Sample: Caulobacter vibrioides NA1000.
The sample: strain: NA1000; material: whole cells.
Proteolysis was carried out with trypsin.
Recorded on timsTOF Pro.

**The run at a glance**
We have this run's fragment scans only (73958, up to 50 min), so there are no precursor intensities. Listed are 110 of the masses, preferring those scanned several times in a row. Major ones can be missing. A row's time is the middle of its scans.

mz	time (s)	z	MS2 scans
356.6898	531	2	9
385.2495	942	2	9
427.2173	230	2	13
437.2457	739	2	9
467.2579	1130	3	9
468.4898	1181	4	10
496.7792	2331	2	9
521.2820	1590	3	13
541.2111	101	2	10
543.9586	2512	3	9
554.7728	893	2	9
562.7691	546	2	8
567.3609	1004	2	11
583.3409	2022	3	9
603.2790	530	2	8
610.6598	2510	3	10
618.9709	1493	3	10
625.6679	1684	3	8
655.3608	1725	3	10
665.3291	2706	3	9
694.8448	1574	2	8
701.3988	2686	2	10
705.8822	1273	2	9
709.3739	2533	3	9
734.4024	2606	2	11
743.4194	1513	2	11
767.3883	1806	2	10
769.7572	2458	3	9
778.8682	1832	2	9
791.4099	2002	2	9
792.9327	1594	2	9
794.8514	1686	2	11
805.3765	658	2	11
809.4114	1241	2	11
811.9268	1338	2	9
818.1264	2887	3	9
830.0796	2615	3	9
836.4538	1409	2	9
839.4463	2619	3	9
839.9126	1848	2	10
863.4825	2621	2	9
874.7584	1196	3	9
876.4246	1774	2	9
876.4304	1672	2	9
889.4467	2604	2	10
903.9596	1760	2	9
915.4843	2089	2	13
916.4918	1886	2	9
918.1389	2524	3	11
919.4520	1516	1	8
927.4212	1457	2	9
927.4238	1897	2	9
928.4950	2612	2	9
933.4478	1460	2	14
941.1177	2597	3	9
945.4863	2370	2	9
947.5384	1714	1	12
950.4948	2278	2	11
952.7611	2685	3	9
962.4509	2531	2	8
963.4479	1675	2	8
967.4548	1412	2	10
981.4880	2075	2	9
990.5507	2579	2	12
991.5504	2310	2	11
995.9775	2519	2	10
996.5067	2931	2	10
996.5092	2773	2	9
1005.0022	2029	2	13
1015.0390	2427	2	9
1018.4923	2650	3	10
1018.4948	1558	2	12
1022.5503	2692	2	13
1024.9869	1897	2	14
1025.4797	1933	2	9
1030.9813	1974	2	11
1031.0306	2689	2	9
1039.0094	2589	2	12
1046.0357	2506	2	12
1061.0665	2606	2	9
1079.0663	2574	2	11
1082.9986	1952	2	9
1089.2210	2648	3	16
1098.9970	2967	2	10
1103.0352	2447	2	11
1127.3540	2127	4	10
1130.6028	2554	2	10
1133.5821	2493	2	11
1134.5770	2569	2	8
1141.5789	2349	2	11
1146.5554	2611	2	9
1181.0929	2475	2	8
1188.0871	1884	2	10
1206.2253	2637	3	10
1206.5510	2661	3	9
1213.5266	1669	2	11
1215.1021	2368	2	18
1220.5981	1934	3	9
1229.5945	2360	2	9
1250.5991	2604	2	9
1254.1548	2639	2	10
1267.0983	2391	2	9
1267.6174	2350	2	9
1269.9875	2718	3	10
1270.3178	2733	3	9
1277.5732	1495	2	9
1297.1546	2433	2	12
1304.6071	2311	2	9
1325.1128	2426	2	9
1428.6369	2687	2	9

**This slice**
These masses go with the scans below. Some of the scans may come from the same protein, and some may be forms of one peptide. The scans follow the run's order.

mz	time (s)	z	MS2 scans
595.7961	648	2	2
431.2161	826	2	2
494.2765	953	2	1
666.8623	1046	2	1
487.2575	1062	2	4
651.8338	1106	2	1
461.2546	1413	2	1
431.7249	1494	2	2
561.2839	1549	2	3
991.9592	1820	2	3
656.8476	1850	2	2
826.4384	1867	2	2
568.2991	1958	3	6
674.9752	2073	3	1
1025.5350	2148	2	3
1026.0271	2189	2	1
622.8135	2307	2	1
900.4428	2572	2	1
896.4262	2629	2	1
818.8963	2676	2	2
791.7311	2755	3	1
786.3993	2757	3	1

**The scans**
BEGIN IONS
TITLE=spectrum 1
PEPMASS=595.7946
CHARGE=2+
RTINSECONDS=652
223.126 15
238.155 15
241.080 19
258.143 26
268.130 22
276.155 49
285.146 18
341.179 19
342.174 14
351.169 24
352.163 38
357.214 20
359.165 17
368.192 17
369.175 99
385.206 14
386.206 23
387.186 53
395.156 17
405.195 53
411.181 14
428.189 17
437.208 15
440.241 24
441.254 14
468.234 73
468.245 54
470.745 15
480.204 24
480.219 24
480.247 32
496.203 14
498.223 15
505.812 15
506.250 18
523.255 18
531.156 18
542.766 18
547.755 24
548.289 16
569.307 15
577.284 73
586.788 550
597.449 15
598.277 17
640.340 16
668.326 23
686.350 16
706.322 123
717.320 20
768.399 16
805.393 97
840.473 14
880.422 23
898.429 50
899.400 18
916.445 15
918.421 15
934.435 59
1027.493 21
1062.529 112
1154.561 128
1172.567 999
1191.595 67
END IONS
Peak annotations: y(2)-H2O at 258.14, y(2) at 276.16, int(KEV) at 357.21, b(3)-H2O at 368.19, b(3)-NH3 at 369.18, b(3) at 386.21, y(3)-H2O at 387.19, y(3) at 405.20, b(4)-NH3 at 468.25, y(4) at 506.25, y(9)-NH3(2+) at 523.26, y(5) at 577.28, precursor-H2O(2+) at 586.79, b(6)-NH3 at 668.33, y(6) at 706.32, y(7) at 805.39, y(8) at 934.44, y(9) at 1062.53
Peptide call: QKEVEATEQ[Deamidated]K 98%
From: OmpH-like outer membrane protein (CCNA_01991, A0A0H3C992)

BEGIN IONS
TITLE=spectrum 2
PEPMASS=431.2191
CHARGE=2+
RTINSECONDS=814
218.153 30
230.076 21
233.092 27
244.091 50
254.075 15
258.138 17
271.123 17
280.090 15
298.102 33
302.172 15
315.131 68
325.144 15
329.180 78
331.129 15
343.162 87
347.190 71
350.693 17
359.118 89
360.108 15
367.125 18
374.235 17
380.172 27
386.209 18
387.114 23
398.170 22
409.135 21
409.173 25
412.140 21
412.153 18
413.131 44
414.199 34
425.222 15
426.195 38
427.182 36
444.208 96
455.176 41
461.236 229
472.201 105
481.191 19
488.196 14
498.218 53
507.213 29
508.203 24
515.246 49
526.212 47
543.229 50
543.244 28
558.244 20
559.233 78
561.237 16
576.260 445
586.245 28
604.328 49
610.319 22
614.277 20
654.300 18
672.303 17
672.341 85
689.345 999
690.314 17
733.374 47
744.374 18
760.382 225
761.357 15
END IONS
Peak annotations: y(2) at 218.15, int(DN) at 230.08, int(NE) at 244.09, int(NEA) at 315.13, y(3)-H2O at 329.18, int(LDN) at 343.16, y(3) at 347.19, int(DNE) at 359.12, int(ALDN) at 414.20, y(4)-NH3 at 444.21, y(4) at 461.24, int(LDNE) at 472.20, b(5)-NH3 at 498.22, b(5) at 515.25, y(5)-H2O at 558.24, y(5)-NH3 at 559.23, y(5) at 576.26, y(6) at 689.35, y(7) at 760.38
Peptide call: TALDNEAK 99%
From: OmpH-like outer membrane protein (CCNA_01991, A0A0H3C992)

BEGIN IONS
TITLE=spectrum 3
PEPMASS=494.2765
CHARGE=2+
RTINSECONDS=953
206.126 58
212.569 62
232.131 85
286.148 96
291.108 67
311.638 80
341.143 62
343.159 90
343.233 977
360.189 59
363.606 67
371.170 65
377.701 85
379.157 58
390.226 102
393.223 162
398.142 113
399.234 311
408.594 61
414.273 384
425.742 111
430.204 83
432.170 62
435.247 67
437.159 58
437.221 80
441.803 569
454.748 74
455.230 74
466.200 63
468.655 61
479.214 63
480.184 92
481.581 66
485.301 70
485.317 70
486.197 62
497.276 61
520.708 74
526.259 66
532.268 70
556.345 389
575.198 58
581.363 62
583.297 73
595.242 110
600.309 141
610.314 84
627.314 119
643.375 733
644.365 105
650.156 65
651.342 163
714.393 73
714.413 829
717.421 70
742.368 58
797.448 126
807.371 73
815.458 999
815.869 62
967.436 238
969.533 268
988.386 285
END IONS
Peak annotations: y(3) at 343.23, y(9)-H2O(2+) at 399.23, y(4) at 414.27, y(5) at 485.30, y(6) at 556.35, b(8)-H2O at 627.31, y(7) at 643.38, y(8) at 714.41, b(9) at 742.37, y(9)-H2O at 797.45, y(9) at 815.46
Peptide call: TATASAAAPVK 99%
From: ferredoxin--NADP(+) reductase (CCNA_03314, A0A0H3CCT2)

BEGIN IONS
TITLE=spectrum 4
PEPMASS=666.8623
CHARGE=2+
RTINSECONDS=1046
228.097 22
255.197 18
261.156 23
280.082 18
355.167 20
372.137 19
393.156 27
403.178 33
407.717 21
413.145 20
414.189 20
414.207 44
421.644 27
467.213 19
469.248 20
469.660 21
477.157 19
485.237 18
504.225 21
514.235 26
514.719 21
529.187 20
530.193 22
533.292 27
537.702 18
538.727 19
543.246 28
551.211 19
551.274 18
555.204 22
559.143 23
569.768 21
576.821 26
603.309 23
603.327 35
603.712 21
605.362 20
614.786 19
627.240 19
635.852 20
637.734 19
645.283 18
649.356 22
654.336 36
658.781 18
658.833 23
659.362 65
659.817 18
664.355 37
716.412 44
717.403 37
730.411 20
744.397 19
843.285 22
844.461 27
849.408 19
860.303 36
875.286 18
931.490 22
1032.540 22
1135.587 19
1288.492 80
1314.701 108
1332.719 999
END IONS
Peak annotations: y(6) at 603.33, y(7) at 716.41, b(7) at 730.41, y(8) at 844.46, y(9) at 931.49, y(10) at 1032.54, precursor at 1332.72
Peptide call: KATTSQLANVGSR 90%
From: OAR protein (CCNA_00776, A0A0H3C5J4)

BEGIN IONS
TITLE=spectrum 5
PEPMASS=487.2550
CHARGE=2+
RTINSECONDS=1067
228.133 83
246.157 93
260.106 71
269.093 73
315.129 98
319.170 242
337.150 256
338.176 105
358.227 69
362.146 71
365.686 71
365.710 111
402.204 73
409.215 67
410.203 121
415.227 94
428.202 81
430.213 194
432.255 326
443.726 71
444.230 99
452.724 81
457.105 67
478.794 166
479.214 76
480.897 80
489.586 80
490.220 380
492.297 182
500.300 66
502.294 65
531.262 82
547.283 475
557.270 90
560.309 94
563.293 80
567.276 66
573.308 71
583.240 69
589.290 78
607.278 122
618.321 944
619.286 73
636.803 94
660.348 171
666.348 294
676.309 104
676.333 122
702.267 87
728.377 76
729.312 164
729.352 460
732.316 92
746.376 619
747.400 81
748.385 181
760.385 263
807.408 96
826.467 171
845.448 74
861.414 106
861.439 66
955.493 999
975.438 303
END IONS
Peak annotations: b(2) at 228.13, int(QAD) at 315.13, y(3) at 319.17, b(3)-H2O at 338.18, b(4)-H2O at 409.22, b(4)-NH3 at 410.20, y(4)-NH3 at 415.23, y(4) at 432.26, y(5) at 547.28, y(6) at 618.32, y(7)-H2O at 728.38, y(7)-NH3 at 729.35, y(7) at 746.38, y(8) at 845.45
Peptide call: QVQADLSGR 99%
From: Arylamine N-acetyltransferase (CCNA_01634, A0A0H3C732)

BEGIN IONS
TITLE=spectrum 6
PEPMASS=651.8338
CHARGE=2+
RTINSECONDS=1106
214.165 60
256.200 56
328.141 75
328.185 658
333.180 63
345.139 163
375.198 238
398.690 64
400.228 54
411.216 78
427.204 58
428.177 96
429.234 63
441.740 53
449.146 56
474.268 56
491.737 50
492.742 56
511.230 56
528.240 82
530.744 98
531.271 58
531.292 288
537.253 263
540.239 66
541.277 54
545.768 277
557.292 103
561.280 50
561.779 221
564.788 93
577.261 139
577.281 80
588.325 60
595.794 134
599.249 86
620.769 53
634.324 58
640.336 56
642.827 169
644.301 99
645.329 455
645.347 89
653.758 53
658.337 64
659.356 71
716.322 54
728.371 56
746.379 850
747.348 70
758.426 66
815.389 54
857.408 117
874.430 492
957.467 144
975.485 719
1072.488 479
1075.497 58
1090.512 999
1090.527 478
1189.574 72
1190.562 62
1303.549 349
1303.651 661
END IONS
Peak annotations: b(3) at 328.19, int(DTQ) at 345.14, y(3) at 375.20, b(4)-H2O at 411.22, b(4) at 429.23, y(4) at 474.27, y(5) at 531.29, y(10)-NH3(2+) at 537.25, y(10)(2+) at 545.77, b(5) at 557.29, b(6)-H2O at 640.34, precursor-H2O(2+) at 642.83, y(6) at 645.33, b(6) at 658.34, y(7)-H2O at 728.37, y(7) at 746.38, y(8)-NH3 at 857.41, y(8) at 874.43, y(9)-H2O at 957.47, y(9) at 975.49, y(10)-H2O at 1072.49, y(10) at 1090.51, y(11) at 1189.57
Peptide call: IVDTQTNGVAER 99%
From: Arylamine N-acetyltransferase (CCNA_01634, A0A0H3C732)

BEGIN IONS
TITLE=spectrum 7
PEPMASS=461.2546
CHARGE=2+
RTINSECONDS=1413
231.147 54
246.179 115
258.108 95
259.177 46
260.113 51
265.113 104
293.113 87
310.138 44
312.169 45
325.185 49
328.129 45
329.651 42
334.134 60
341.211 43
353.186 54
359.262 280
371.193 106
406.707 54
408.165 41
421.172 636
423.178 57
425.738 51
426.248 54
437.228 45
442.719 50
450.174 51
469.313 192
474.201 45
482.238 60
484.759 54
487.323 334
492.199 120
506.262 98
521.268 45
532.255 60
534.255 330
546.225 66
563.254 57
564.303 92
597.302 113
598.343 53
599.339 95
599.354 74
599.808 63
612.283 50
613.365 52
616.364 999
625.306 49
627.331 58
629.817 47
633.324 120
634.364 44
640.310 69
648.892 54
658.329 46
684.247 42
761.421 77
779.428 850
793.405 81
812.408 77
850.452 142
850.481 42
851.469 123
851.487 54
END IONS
Peak annotations: y(2) at 246.18, int(EQ) at 258.11, int(YE) at 293.11, y(3) at 359.26, int(EQI) at 371.19, int(YEQ) at 421.17, y(7)(2+) at 425.74, y(4)-H2O at 469.31, y(4) at 487.32, int(YEQI) at 534.26, b(5)-NH3 at 546.23, b(5) at 563.25, y(5)-NH3 at 599.34, y(5) at 616.36, b(6)-H2O at 658.33, y(6)-H2O at 761.42, y(6) at 779.43, y(7) at 850.48
Peptide call: AAYEQIVK 90%

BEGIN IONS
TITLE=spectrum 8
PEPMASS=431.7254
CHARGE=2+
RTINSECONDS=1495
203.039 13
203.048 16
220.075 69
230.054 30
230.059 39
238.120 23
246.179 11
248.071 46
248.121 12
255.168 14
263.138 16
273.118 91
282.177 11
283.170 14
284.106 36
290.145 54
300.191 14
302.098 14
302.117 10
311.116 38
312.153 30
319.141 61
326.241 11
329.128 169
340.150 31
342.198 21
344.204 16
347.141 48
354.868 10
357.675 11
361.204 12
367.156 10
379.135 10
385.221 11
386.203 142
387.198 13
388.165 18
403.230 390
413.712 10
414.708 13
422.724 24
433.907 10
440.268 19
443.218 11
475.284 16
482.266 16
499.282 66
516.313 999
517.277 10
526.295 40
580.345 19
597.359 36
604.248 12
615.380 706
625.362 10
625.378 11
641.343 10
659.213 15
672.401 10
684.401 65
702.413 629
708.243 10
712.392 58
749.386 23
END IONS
Peak annotations: a(2) at 220.08, b(2)-H2O at 230.06, b(2) at 248.07, y(2)-NH3 at 273.12, y(2) at 290.15, int(SVL) at 300.19, a(3) at 319.14, int(VLL) at 326.24, b(3)-H2O at 329.13, b(3) at 347.14, y(3)-H2O at 385.22, y(3)-NH3 at 386.20, y(3) at 403.23, precursor-H2O(2+) at 422.72, y(4)-NH3 at 499.28, y(4) at 516.31, y(5) at 615.38, y(6)-H2O at 684.40, y(6) at 702.41
Peptide call: C[Carbamidomethyl]SVLLDR 99%
From: OmpH-like outer membrane protein (CCNA_01991, A0A0H3C992)

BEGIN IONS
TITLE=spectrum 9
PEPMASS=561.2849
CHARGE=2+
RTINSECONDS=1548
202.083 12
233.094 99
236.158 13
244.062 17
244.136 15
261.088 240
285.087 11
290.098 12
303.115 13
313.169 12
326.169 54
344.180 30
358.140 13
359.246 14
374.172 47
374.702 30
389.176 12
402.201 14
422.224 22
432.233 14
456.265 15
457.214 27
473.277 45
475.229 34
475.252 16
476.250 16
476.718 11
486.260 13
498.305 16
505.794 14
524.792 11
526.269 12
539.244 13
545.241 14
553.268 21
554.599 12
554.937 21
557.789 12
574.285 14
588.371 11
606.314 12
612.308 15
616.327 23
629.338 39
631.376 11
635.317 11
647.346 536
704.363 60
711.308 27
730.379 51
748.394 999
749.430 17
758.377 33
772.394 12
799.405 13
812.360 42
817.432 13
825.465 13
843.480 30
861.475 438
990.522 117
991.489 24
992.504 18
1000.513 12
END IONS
Peak annotations: int(SN) at 202.08, a(2) at 233.09, b(2) at 261.09, int(EIT-H2O) at 326.17, int(EIT) at 344.18, y(3) at 359.25, b(3) at 374.17, y(7)(2+) at 374.70, int(SSNL) at 402.20, y(4)-NH3 at 456.27, b(4)-H2O at 457.21, y(4) at 473.28, b(4) at 475.23, y(6)-H2O at 629.34, y(6) at 647.35, y(7)-H2O at 730.38, y(7) at 748.39, y(8)-H2O at 843.48, y(8) at 861.48, y(9) at 990.52
Peptide call: MEITSSNLAR 99%
From: Nickel-responsive regulator NikR (CCNA_01902, A0A0H3C7P4)

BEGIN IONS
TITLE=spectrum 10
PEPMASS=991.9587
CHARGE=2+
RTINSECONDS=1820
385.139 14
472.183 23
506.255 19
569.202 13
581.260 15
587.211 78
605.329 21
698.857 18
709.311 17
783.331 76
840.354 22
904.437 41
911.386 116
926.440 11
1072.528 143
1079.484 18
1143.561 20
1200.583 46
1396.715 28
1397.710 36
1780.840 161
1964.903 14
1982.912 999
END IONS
Peak annotations: b(5) at 472.18, y(4) at 506.26, b(6)-H2O at 569.20, int(PDDPVG) at 581.26, b(6) at 587.21, y(5) at 605.33, y(14)(2+) at 698.86, b(8) at 783.33, b(9) at 840.35, y(8) at 904.44, b(10) at 911.39, y(19)(2+) at 926.44, y(10) at 1072.53, b(12) at 1079.48, y(11) at 1143.56, y(12) at 1200.58, y(14) at 1396.72, y(14)+i at 1397.71, y(18) at 1780.84, precursor at 1982.91
Peptide call: MAGPDDPVGAPAPSDVTETR 99%
From: Uncharacterized protein (CCNA_00877, A0A0H3C4U2)

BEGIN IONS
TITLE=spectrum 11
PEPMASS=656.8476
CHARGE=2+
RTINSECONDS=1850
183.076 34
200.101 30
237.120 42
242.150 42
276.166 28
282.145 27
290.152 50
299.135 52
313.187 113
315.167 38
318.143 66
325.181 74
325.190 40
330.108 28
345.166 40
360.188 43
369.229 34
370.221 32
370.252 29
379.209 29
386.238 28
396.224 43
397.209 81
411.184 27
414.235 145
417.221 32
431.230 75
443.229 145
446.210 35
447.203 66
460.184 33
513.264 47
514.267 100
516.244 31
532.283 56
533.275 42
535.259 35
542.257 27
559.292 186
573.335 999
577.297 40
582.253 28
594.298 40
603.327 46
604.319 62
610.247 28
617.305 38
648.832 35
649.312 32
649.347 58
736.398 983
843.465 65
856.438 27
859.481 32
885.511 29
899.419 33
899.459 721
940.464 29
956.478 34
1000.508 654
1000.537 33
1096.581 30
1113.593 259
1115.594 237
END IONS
Peak annotations: b(2)-NH3 at 183.08, b(2) at 200.10, int(QL) at 242.15, y(2) at 276.17, b(3) at 313.19, y(6)-NH3(2+) at 360.19, a(4) at 386.24, b(4)-H2O at 396.22, b(4)-NH3 at 397.21, b(4) at 414.24, b(5)-H2O at 559.29, y(5) at 573.34, b(5) at 577.30, y(6) at 736.40, y(7) at 899.46, y(8) at 1000.51, y(9) at 1113.59
Peptide call: AQLTYYPTVTR 99%
From: ferredoxin--NADP(+) reductase (CCNA_03314, A0A0H3CCT2)

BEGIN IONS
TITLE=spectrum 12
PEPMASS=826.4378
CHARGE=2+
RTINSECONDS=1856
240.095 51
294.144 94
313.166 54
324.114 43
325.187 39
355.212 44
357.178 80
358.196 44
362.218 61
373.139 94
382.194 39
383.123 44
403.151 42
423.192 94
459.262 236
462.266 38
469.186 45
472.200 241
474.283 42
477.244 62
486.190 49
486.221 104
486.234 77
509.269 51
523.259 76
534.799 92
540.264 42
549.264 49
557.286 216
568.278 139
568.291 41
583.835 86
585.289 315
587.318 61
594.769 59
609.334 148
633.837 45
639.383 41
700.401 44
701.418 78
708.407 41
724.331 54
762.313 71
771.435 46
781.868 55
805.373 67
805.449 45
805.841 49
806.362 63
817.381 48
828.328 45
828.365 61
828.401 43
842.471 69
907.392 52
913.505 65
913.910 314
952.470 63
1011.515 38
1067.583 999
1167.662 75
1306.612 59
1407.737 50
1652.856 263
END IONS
Peak annotations: int(VPGA) at 325.19, b(3) at 357.18, int(DQQ[Deamidated]) at 373.14, y(4) at 459.26, b(4)-NH3 at 469.19, b(4) at 486.22, y(12)(2+) at 583.84, b(5) at 585.29, y(5) at 587.32, y(6) at 700.40, y(7) at 771.44, y(8) at 842.47, y(9) at 913.51, b(10) at 952.47, y(11) at 1067.58
Peptide call: LDQQ[Deamidated]VPGAAALQPTNK 95%
From: OmpH-like outer membrane protein (CCNA_01991, A0A0H3C992)

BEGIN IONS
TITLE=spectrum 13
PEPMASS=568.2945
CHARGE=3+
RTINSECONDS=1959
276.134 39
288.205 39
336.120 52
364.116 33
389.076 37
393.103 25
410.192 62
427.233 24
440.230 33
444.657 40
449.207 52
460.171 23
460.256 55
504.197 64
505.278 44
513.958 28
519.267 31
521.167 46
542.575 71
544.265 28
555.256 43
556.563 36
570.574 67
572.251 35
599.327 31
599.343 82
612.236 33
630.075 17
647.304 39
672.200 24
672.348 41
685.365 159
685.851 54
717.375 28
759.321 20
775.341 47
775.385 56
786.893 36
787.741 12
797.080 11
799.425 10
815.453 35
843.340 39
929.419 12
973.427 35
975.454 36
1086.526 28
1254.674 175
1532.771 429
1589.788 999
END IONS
Peak annotations: y(2) at 288.21, int(GYD) at 336.12, b(4) at 449.21, y(10)(2+) at 599.33, y(5)-H2O at 599.34, y(12)(2+) at 685.37, y(14)-NH3(2+) at 786.89, y(7) at 815.45, b(10) at 1086.53, y(11) at 1254.67, y(13) at 1532.77, y(14) at 1589.79
Peptide call: IGYDGPREPTLDTLR 99%
From: Arylamine N-acetyltransferase (CCNA_01634, A0A0H3C732)

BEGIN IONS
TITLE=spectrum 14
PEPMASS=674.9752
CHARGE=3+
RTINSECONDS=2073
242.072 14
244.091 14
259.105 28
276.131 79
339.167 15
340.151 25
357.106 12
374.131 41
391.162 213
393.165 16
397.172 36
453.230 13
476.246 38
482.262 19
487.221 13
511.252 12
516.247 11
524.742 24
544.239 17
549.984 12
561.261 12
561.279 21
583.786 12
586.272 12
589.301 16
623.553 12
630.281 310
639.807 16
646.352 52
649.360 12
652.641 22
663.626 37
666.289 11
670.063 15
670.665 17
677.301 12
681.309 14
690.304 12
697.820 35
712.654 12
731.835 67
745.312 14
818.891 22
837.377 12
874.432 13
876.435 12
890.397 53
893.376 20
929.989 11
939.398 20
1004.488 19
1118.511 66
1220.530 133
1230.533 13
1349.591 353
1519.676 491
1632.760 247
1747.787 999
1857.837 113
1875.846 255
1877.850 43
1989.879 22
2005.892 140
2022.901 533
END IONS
Peak annotations: int(QD) at 244.09, b(2)-NH3 at 259.11, b(2) at 276.13, b(3)-NH3 at 374.13, b(3) at 391.16, b(4)-NH3 at 487.22, y(8)(2+) at 524.74, b(5)-NH3 at 544.24, b(5) at 561.26, y(5) at 630.28, b(11)(2+) at 639.81, y(11)-H2O(2+) at 666.29, y(12)(2+) at 731.84, y(6) at 745.31, y(10) at 1220.53, y(13) at 1519.68, y(14) at 1632.76, y(15) at 1747.79, y(16)-H2O at 1857.84, y(16) at 1875.85, precursor at 2022.90
Peptide call: FQDLGIEGDRFDPENDR 99%
From: ferredoxin--NADP(+) reductase (CCNA_03314, A0A0H3CCT2)

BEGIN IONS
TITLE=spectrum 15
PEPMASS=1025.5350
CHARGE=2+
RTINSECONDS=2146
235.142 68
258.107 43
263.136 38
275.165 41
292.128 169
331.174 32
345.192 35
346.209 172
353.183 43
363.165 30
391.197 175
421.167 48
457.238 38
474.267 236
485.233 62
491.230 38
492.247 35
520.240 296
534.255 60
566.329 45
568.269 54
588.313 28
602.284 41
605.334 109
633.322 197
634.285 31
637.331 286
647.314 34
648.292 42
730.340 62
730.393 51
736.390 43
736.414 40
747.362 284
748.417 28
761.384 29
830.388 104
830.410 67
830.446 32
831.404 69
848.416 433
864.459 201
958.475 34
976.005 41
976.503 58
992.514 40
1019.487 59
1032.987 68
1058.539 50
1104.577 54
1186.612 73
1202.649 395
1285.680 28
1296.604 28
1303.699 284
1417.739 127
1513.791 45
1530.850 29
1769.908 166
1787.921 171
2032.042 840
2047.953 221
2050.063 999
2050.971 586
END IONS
Peak annotations: a(2) at 235.14, int(QE) at 258.11, b(2) at 263.14, int(YQ) at 292.13, y(3) at 346.21, int(YQA) at 363.17, b(3) at 391.20, y(4)-NH3 at 457.24, y(4) at 474.27, int(QELN) at 485.23, a(4) at 492.25, b(4) at 520.24, int(YQEL) at 534.26, int(PIQQV) at 566.33, b(5) at 633.32, y(5) at 637.33, b(6)-NH3 at 730.34, y(6) at 736.39, b(6) at 747.36, b(7)-H2O at 830.41, y(14)(2+) at 830.45, b(7) at 848.42, y(7) at 864.46, y(16)(2+) at 976.01, y(16)(2+)+i at 976.50, y(8) at 992.51, b(9) at 1058.54, b(10) at 1186.61, y(10) at 1202.65, y(11)-H2O at 1285.68, y(11) at 1303.70, y(12) at 1417.74, y(13)-NH3 at 1513.79, y(13) at 1530.85, y(15)-H2O at 1769.91, y(15) at 1787.92, precursor at 2050.06
Peptide call: VYQELNTPIQQVYQAQK 99%
From: OmpH-like outer membrane protein (CCNA_01991, A0A0H3C992)

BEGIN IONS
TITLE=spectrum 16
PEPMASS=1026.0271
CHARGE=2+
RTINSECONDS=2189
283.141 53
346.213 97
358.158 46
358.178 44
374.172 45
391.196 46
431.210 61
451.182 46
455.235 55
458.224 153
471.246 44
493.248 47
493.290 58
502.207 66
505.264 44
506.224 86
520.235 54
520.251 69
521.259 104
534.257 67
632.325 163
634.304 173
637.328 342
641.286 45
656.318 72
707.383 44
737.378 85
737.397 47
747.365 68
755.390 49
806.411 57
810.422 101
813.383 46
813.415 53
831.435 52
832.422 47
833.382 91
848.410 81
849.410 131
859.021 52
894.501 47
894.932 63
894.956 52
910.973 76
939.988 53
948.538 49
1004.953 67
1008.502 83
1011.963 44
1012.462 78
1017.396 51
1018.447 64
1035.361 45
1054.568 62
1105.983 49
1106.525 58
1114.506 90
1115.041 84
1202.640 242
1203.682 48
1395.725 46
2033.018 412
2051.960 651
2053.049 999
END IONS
Peak annotations: y(3) at 346.21, b(3)-NH3 at 374.17, b(3) at 391.20, b(4) at 520.24, y(5) at 637.33, b(6) at 747.37, b(7) at 848.41, b(7)+i at 849.41, y(10) at 1202.64, b(12)-H2O at 1395.73
Peptide call: VYQELNTPIQQVYQAQK via the M+1 peak 35%; VYQELN[Deamidated]TPIQQVYQAQK 30%
From: OmpH-like outer membrane protein (CCNA_01991, A0A0H3C992), if the peptide is right

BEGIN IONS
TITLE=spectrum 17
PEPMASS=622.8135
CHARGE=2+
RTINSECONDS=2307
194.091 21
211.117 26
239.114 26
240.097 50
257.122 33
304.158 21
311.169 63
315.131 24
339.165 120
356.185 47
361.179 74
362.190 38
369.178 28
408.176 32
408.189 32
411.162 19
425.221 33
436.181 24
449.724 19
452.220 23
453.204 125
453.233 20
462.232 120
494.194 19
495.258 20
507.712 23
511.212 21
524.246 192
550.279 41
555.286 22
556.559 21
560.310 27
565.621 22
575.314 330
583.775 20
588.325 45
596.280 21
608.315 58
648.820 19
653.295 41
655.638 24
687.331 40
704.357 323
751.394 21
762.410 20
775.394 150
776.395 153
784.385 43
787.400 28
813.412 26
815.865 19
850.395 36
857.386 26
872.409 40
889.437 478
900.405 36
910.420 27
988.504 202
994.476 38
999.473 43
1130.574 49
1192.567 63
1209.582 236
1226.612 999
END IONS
Peak annotations: b(2)-H2O at 239.11, b(2)-NH3 at 240.10, b(2) at 257.12, y(2) at 304.16, int(NAE) at 315.13, b(3)-NH3 at 339.17, y(3) at 361.18, b(4)-H2O at 452.22, b(4)-NH3 at 453.20, y(4) at 462.23, b(5)-NH3 at 524.25, y(10)-NH3(2+) at 550.28, y(5) at 575.31, b(6)-NH3 at 653.30, y(6)-NH3 at 687.33, y(6) at 704.36, y(7) at 775.39, y(8)-NH3 at 872.41, y(8) at 889.44, y(9) at 988.50
Peptide call: QQVNAELTGER 99%
From: OmpH-like outer membrane protein (CCNA_01991, A0A0H3C992)

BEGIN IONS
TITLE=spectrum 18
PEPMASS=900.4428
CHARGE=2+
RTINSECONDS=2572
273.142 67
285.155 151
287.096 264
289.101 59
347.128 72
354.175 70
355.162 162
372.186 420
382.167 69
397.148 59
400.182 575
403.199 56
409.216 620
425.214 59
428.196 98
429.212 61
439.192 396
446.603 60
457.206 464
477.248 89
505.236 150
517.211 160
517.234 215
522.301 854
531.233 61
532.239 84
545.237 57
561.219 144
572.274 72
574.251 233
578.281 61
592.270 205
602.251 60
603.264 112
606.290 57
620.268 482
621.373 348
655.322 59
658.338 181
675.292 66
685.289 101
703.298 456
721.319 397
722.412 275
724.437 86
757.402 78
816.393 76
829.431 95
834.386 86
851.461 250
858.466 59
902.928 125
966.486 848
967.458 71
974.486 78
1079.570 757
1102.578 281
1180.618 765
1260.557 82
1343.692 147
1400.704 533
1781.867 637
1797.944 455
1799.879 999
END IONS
Peak annotations: int(GGGL) at 285.16, b(4) at 287.10, a(5) at 372.19, b(5)-H2O at 382.17, b(5) at 400.18, y(3) at 409.22, b(6)-H2O at 439.19, b(6) at 457.21, y(4) at 522.30, a(7) at 592.27, b(7)-H2O at 602.25, b(7) at 620.27, y(5) at 621.37, b(8)-H2O at 703.30, b(8) at 721.32, y(6) at 722.41, y(13)(2+) at 757.40, b(9)-H2O at 816.39, b(9) at 834.39, y(7) at 851.46, y(8) at 966.49, y(9) at 1079.57, y(10) at 1180.62, b(13)-H2O at 1260.56, y(11) at 1343.69, y(12) at 1400.70, precursor at 1799.88
Peptide call: DGGGLGYTIDETVIFSR 99%
From: Uncharacterized protein (CCNA_00877, A0A0H3C4U2)

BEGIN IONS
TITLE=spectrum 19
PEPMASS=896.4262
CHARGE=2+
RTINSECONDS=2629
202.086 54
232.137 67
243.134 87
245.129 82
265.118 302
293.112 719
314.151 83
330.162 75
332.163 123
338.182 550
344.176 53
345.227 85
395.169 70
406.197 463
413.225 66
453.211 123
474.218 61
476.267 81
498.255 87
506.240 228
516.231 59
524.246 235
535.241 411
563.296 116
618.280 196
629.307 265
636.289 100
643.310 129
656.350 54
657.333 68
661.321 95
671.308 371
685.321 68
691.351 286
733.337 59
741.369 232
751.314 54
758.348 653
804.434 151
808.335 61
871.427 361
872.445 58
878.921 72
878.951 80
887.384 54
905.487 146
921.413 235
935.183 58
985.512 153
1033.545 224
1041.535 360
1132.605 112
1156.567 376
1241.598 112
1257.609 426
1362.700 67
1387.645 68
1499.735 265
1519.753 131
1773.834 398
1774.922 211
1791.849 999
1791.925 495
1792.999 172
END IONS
Peak annotations: -
Peptide call: no reliable match
Seems to contain ions of: YELETNGLLSFADYR, charge 2, m/z 895.93; its peaks: b(2) at 293.11, y(2) at 338.18, b(3) at 406.20, y(3) at 453.21, y(4) at 524.25, b(4) at 535.24, b(5) at 636.29, y(6) at 758.35, y(7) at 871.43, y(9) at 1041.54

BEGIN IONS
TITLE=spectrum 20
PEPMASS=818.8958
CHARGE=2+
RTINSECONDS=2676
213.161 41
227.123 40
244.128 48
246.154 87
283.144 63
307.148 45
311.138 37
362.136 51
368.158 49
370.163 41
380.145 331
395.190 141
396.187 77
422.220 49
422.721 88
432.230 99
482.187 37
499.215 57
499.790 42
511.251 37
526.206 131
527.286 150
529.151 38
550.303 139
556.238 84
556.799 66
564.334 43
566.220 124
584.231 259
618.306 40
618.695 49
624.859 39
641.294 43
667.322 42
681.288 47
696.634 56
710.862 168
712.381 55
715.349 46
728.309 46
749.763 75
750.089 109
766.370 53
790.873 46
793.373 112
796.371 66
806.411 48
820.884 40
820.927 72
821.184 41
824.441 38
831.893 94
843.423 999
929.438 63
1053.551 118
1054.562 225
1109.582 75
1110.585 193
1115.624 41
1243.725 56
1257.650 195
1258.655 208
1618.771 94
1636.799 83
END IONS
Peak annotations: y(2) at 246.15, int(YF-CO) at 283.14, int(YF) at 311.14, b(3)-H2O at 362.14, int(YFG) at 368.16, b(3) at 380.15, y(6)(2+) at 422.22, y(3) at 432.23, y(8)(2+) at 527.29, a(5) at 556.24, b(5)-H2O at 566.22, b(5) at 584.23, y(4) at 618.31, b(6) at 681.29, y(11)(2+) at 710.86, y(12)-H2O(2+) at 766.37, y(6) at 843.42, y(8) at 1053.55, y(9) at 1110.59, y(10) at 1257.65, y(10)+i at 1258.66
Peptide call: SEYFGPLPQWWAR 99%
From: Uncharacterized protein (CCNA_00877, A0A0H3C4U2)

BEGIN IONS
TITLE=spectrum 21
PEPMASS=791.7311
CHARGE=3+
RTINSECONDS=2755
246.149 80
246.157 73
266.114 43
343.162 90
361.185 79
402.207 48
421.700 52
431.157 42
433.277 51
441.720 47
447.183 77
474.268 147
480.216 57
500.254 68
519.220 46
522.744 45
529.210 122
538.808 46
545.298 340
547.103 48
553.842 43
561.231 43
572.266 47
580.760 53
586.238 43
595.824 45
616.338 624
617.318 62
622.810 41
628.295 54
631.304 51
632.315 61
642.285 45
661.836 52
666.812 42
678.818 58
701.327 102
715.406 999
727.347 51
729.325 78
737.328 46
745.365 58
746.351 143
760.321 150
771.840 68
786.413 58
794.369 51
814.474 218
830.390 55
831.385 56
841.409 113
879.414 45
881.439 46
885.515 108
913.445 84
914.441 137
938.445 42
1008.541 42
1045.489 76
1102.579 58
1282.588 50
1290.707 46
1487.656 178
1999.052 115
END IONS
Peak annotations: y(2) at 246.16, y(3) at 361.19, b(4) at 447.18, y(4) at 474.27, y(5) at 545.30, y(6) at 616.34, b(6) at 631.30, y(7) at 715.41, b(7)-H2O at 727.35, b(7) at 745.37, y(8) at 814.47, y(9) at 885.52, b(9) at 913.45
Peptide call: ESVMLANPAMDITDAVVAALDAR 85%; EAVM[Oxidation]LANPAMDITDAVVAALDAR 5%

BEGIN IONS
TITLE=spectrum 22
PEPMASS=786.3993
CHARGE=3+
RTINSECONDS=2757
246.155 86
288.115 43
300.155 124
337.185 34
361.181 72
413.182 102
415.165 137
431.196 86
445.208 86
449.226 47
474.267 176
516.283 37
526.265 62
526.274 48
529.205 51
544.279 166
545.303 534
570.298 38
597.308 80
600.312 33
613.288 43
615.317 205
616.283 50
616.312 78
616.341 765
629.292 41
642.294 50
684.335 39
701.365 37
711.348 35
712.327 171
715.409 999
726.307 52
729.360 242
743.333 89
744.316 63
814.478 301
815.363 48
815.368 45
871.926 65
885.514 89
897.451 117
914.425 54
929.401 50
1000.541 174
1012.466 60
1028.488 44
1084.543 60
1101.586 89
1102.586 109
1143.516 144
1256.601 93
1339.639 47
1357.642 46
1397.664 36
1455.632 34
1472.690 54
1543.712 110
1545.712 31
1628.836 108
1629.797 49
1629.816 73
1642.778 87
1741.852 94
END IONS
Peak annotations: y(2) at 246.16, b(3) at 300.16, y(3) at 361.18, b(4)-H2O at 413.18, int(PAMD) at 415.17, b(4) at 431.20, y(4) at 474.27, a(5) at 516.28, b(5)-H2O at 526.27, b(5) at 544.28, y(5) at 545.30, b(6)-H2O at 597.31, b(6) at 615.32, y(6) at 616.34, int(PAMDIT) at 629.29, a(7) at 701.37, b(7)-H2O at 711.35, b(7)-NH3 at 712.33, y(7) at 715.41, b(7) at 729.36, y(8) at 814.48, y(9) at 885.51, b(9) at 897.45, y(10) at 1000.54, b(10) at 1028.49, y(11) at 1101.59, y(11)+i at 1102.59, b(11) at 1143.52, b(12) at 1256.60, b(13)-H2O at 1339.64, b(13) at 1357.64, b(15) at 1543.71, y(16) at 1628.84, b(16) at 1642.78, b(17) at 1741.85
Peptide call: EAVMLANPAMDITDAVVAALDAR 99%
From: OmpH-like outer membrane protein (CCNA_01991, A0A0H3C992)

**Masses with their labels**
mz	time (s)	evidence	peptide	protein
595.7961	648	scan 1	QKEVEATEQ[Deamidated]K	OmpH-like outer membrane protein (A0A0H3C992)
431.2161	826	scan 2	TALDNEAK	OmpH-like outer membrane protein (A0A0H3C992)
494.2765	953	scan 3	TATASAAAPVK	ferredoxin--NADP(+) reductase (A0A0H3CCT2)
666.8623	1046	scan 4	KATTSQLANVGSR	OAR protein (A0A0H3C5J4)
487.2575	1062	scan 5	QVQADLSGR	Arylamine N-acetyltransferase (A0A0H3C732)
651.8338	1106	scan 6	IVDTQTNGVAER	Arylamine N-acetyltransferase (A0A0H3C732)
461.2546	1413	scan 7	AAYEQIVK	-
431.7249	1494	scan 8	C[Carbamidomethyl]SVLLDR	OmpH-like outer membrane protein (A0A0H3C992)
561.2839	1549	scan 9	MEITSSNLAR	Nickel-responsive regulator NikR (A0A0H3C7P4)
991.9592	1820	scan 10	MAGPDDPVGAPAPSDVTETR	Uncharacterized protein (A0A0H3C4U2)
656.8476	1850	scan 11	AQLTYYPTVTR	ferredoxin--NADP(+) reductase (A0A0H3CCT2)
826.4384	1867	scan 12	LDQQ[Deamidated]VPGAAALQPTNK	OmpH-like outer membrane protein (A0A0H3C992)
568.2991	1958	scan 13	IGYDGPREPTLDTLR	Arylamine N-acetyltransferase (A0A0H3C732)
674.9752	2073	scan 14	FQDLGIEGDRFDPENDR	ferredoxin--NADP(+) reductase (A0A0H3CCT2)
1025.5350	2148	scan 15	VYQELNTPIQQVYQAQK	OmpH-like outer membrane protein (A0A0H3C992)
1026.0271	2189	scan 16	VYQELNTPIQQVYQAQK via the M+1 peak (only a guess)	OmpH-like outer membrane protein (A0A0H3C992), if the peptide is right
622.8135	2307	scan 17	QQVNAELTGER	OmpH-like outer membrane protein (A0A0H3C992)
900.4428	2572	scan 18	DGGGLGYTIDETVIFSR	Uncharacterized protein (A0A0H3C4U2)
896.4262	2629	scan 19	unknown	-
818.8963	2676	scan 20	SEYFGPLPQWWAR	Uncharacterized protein (A0A0H3C4U2)
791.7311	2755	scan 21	ESVMLANPAMDITDAVVAALDAR	-
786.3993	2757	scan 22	EAVMLANPAMDITDAVVAALDAR	OmpH-like outer membrane protein (A0A0H3C992)

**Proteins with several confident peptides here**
- Scans 1, 2, 8, 12, 15, 17 and 22: 7 peptides of OmpH-like outer membrane protein (CCNA_01991, A0A0H3C992). These scans cover residues 72-90, 126-135, 140-186 and 197-212 of its 212 residues. Scan 16 may belong here too.
- Scans 3, 11 and 14: 3 peptides of ferredoxin--NADP(+) reductase (CCNA_03314, A0A0H3CCT2). These scans cover residues 37-47, 224-234 and 253-269 of its 310 residues.
- Scans 5, 6 and 13: 3 peptides of Arylamine N-acetyltransferase (CCNA_01634, A0A0H3C732). These scans cover residues 18-32 and 159-179 of its 283 residues.
- Scans 10, 18 and 20: 3 peptides of Uncharacterized protein (CCNA_00877, A0A0H3C4U2). These scans cover residues 43-59, 115-134 and 154-166 of its 202 residues.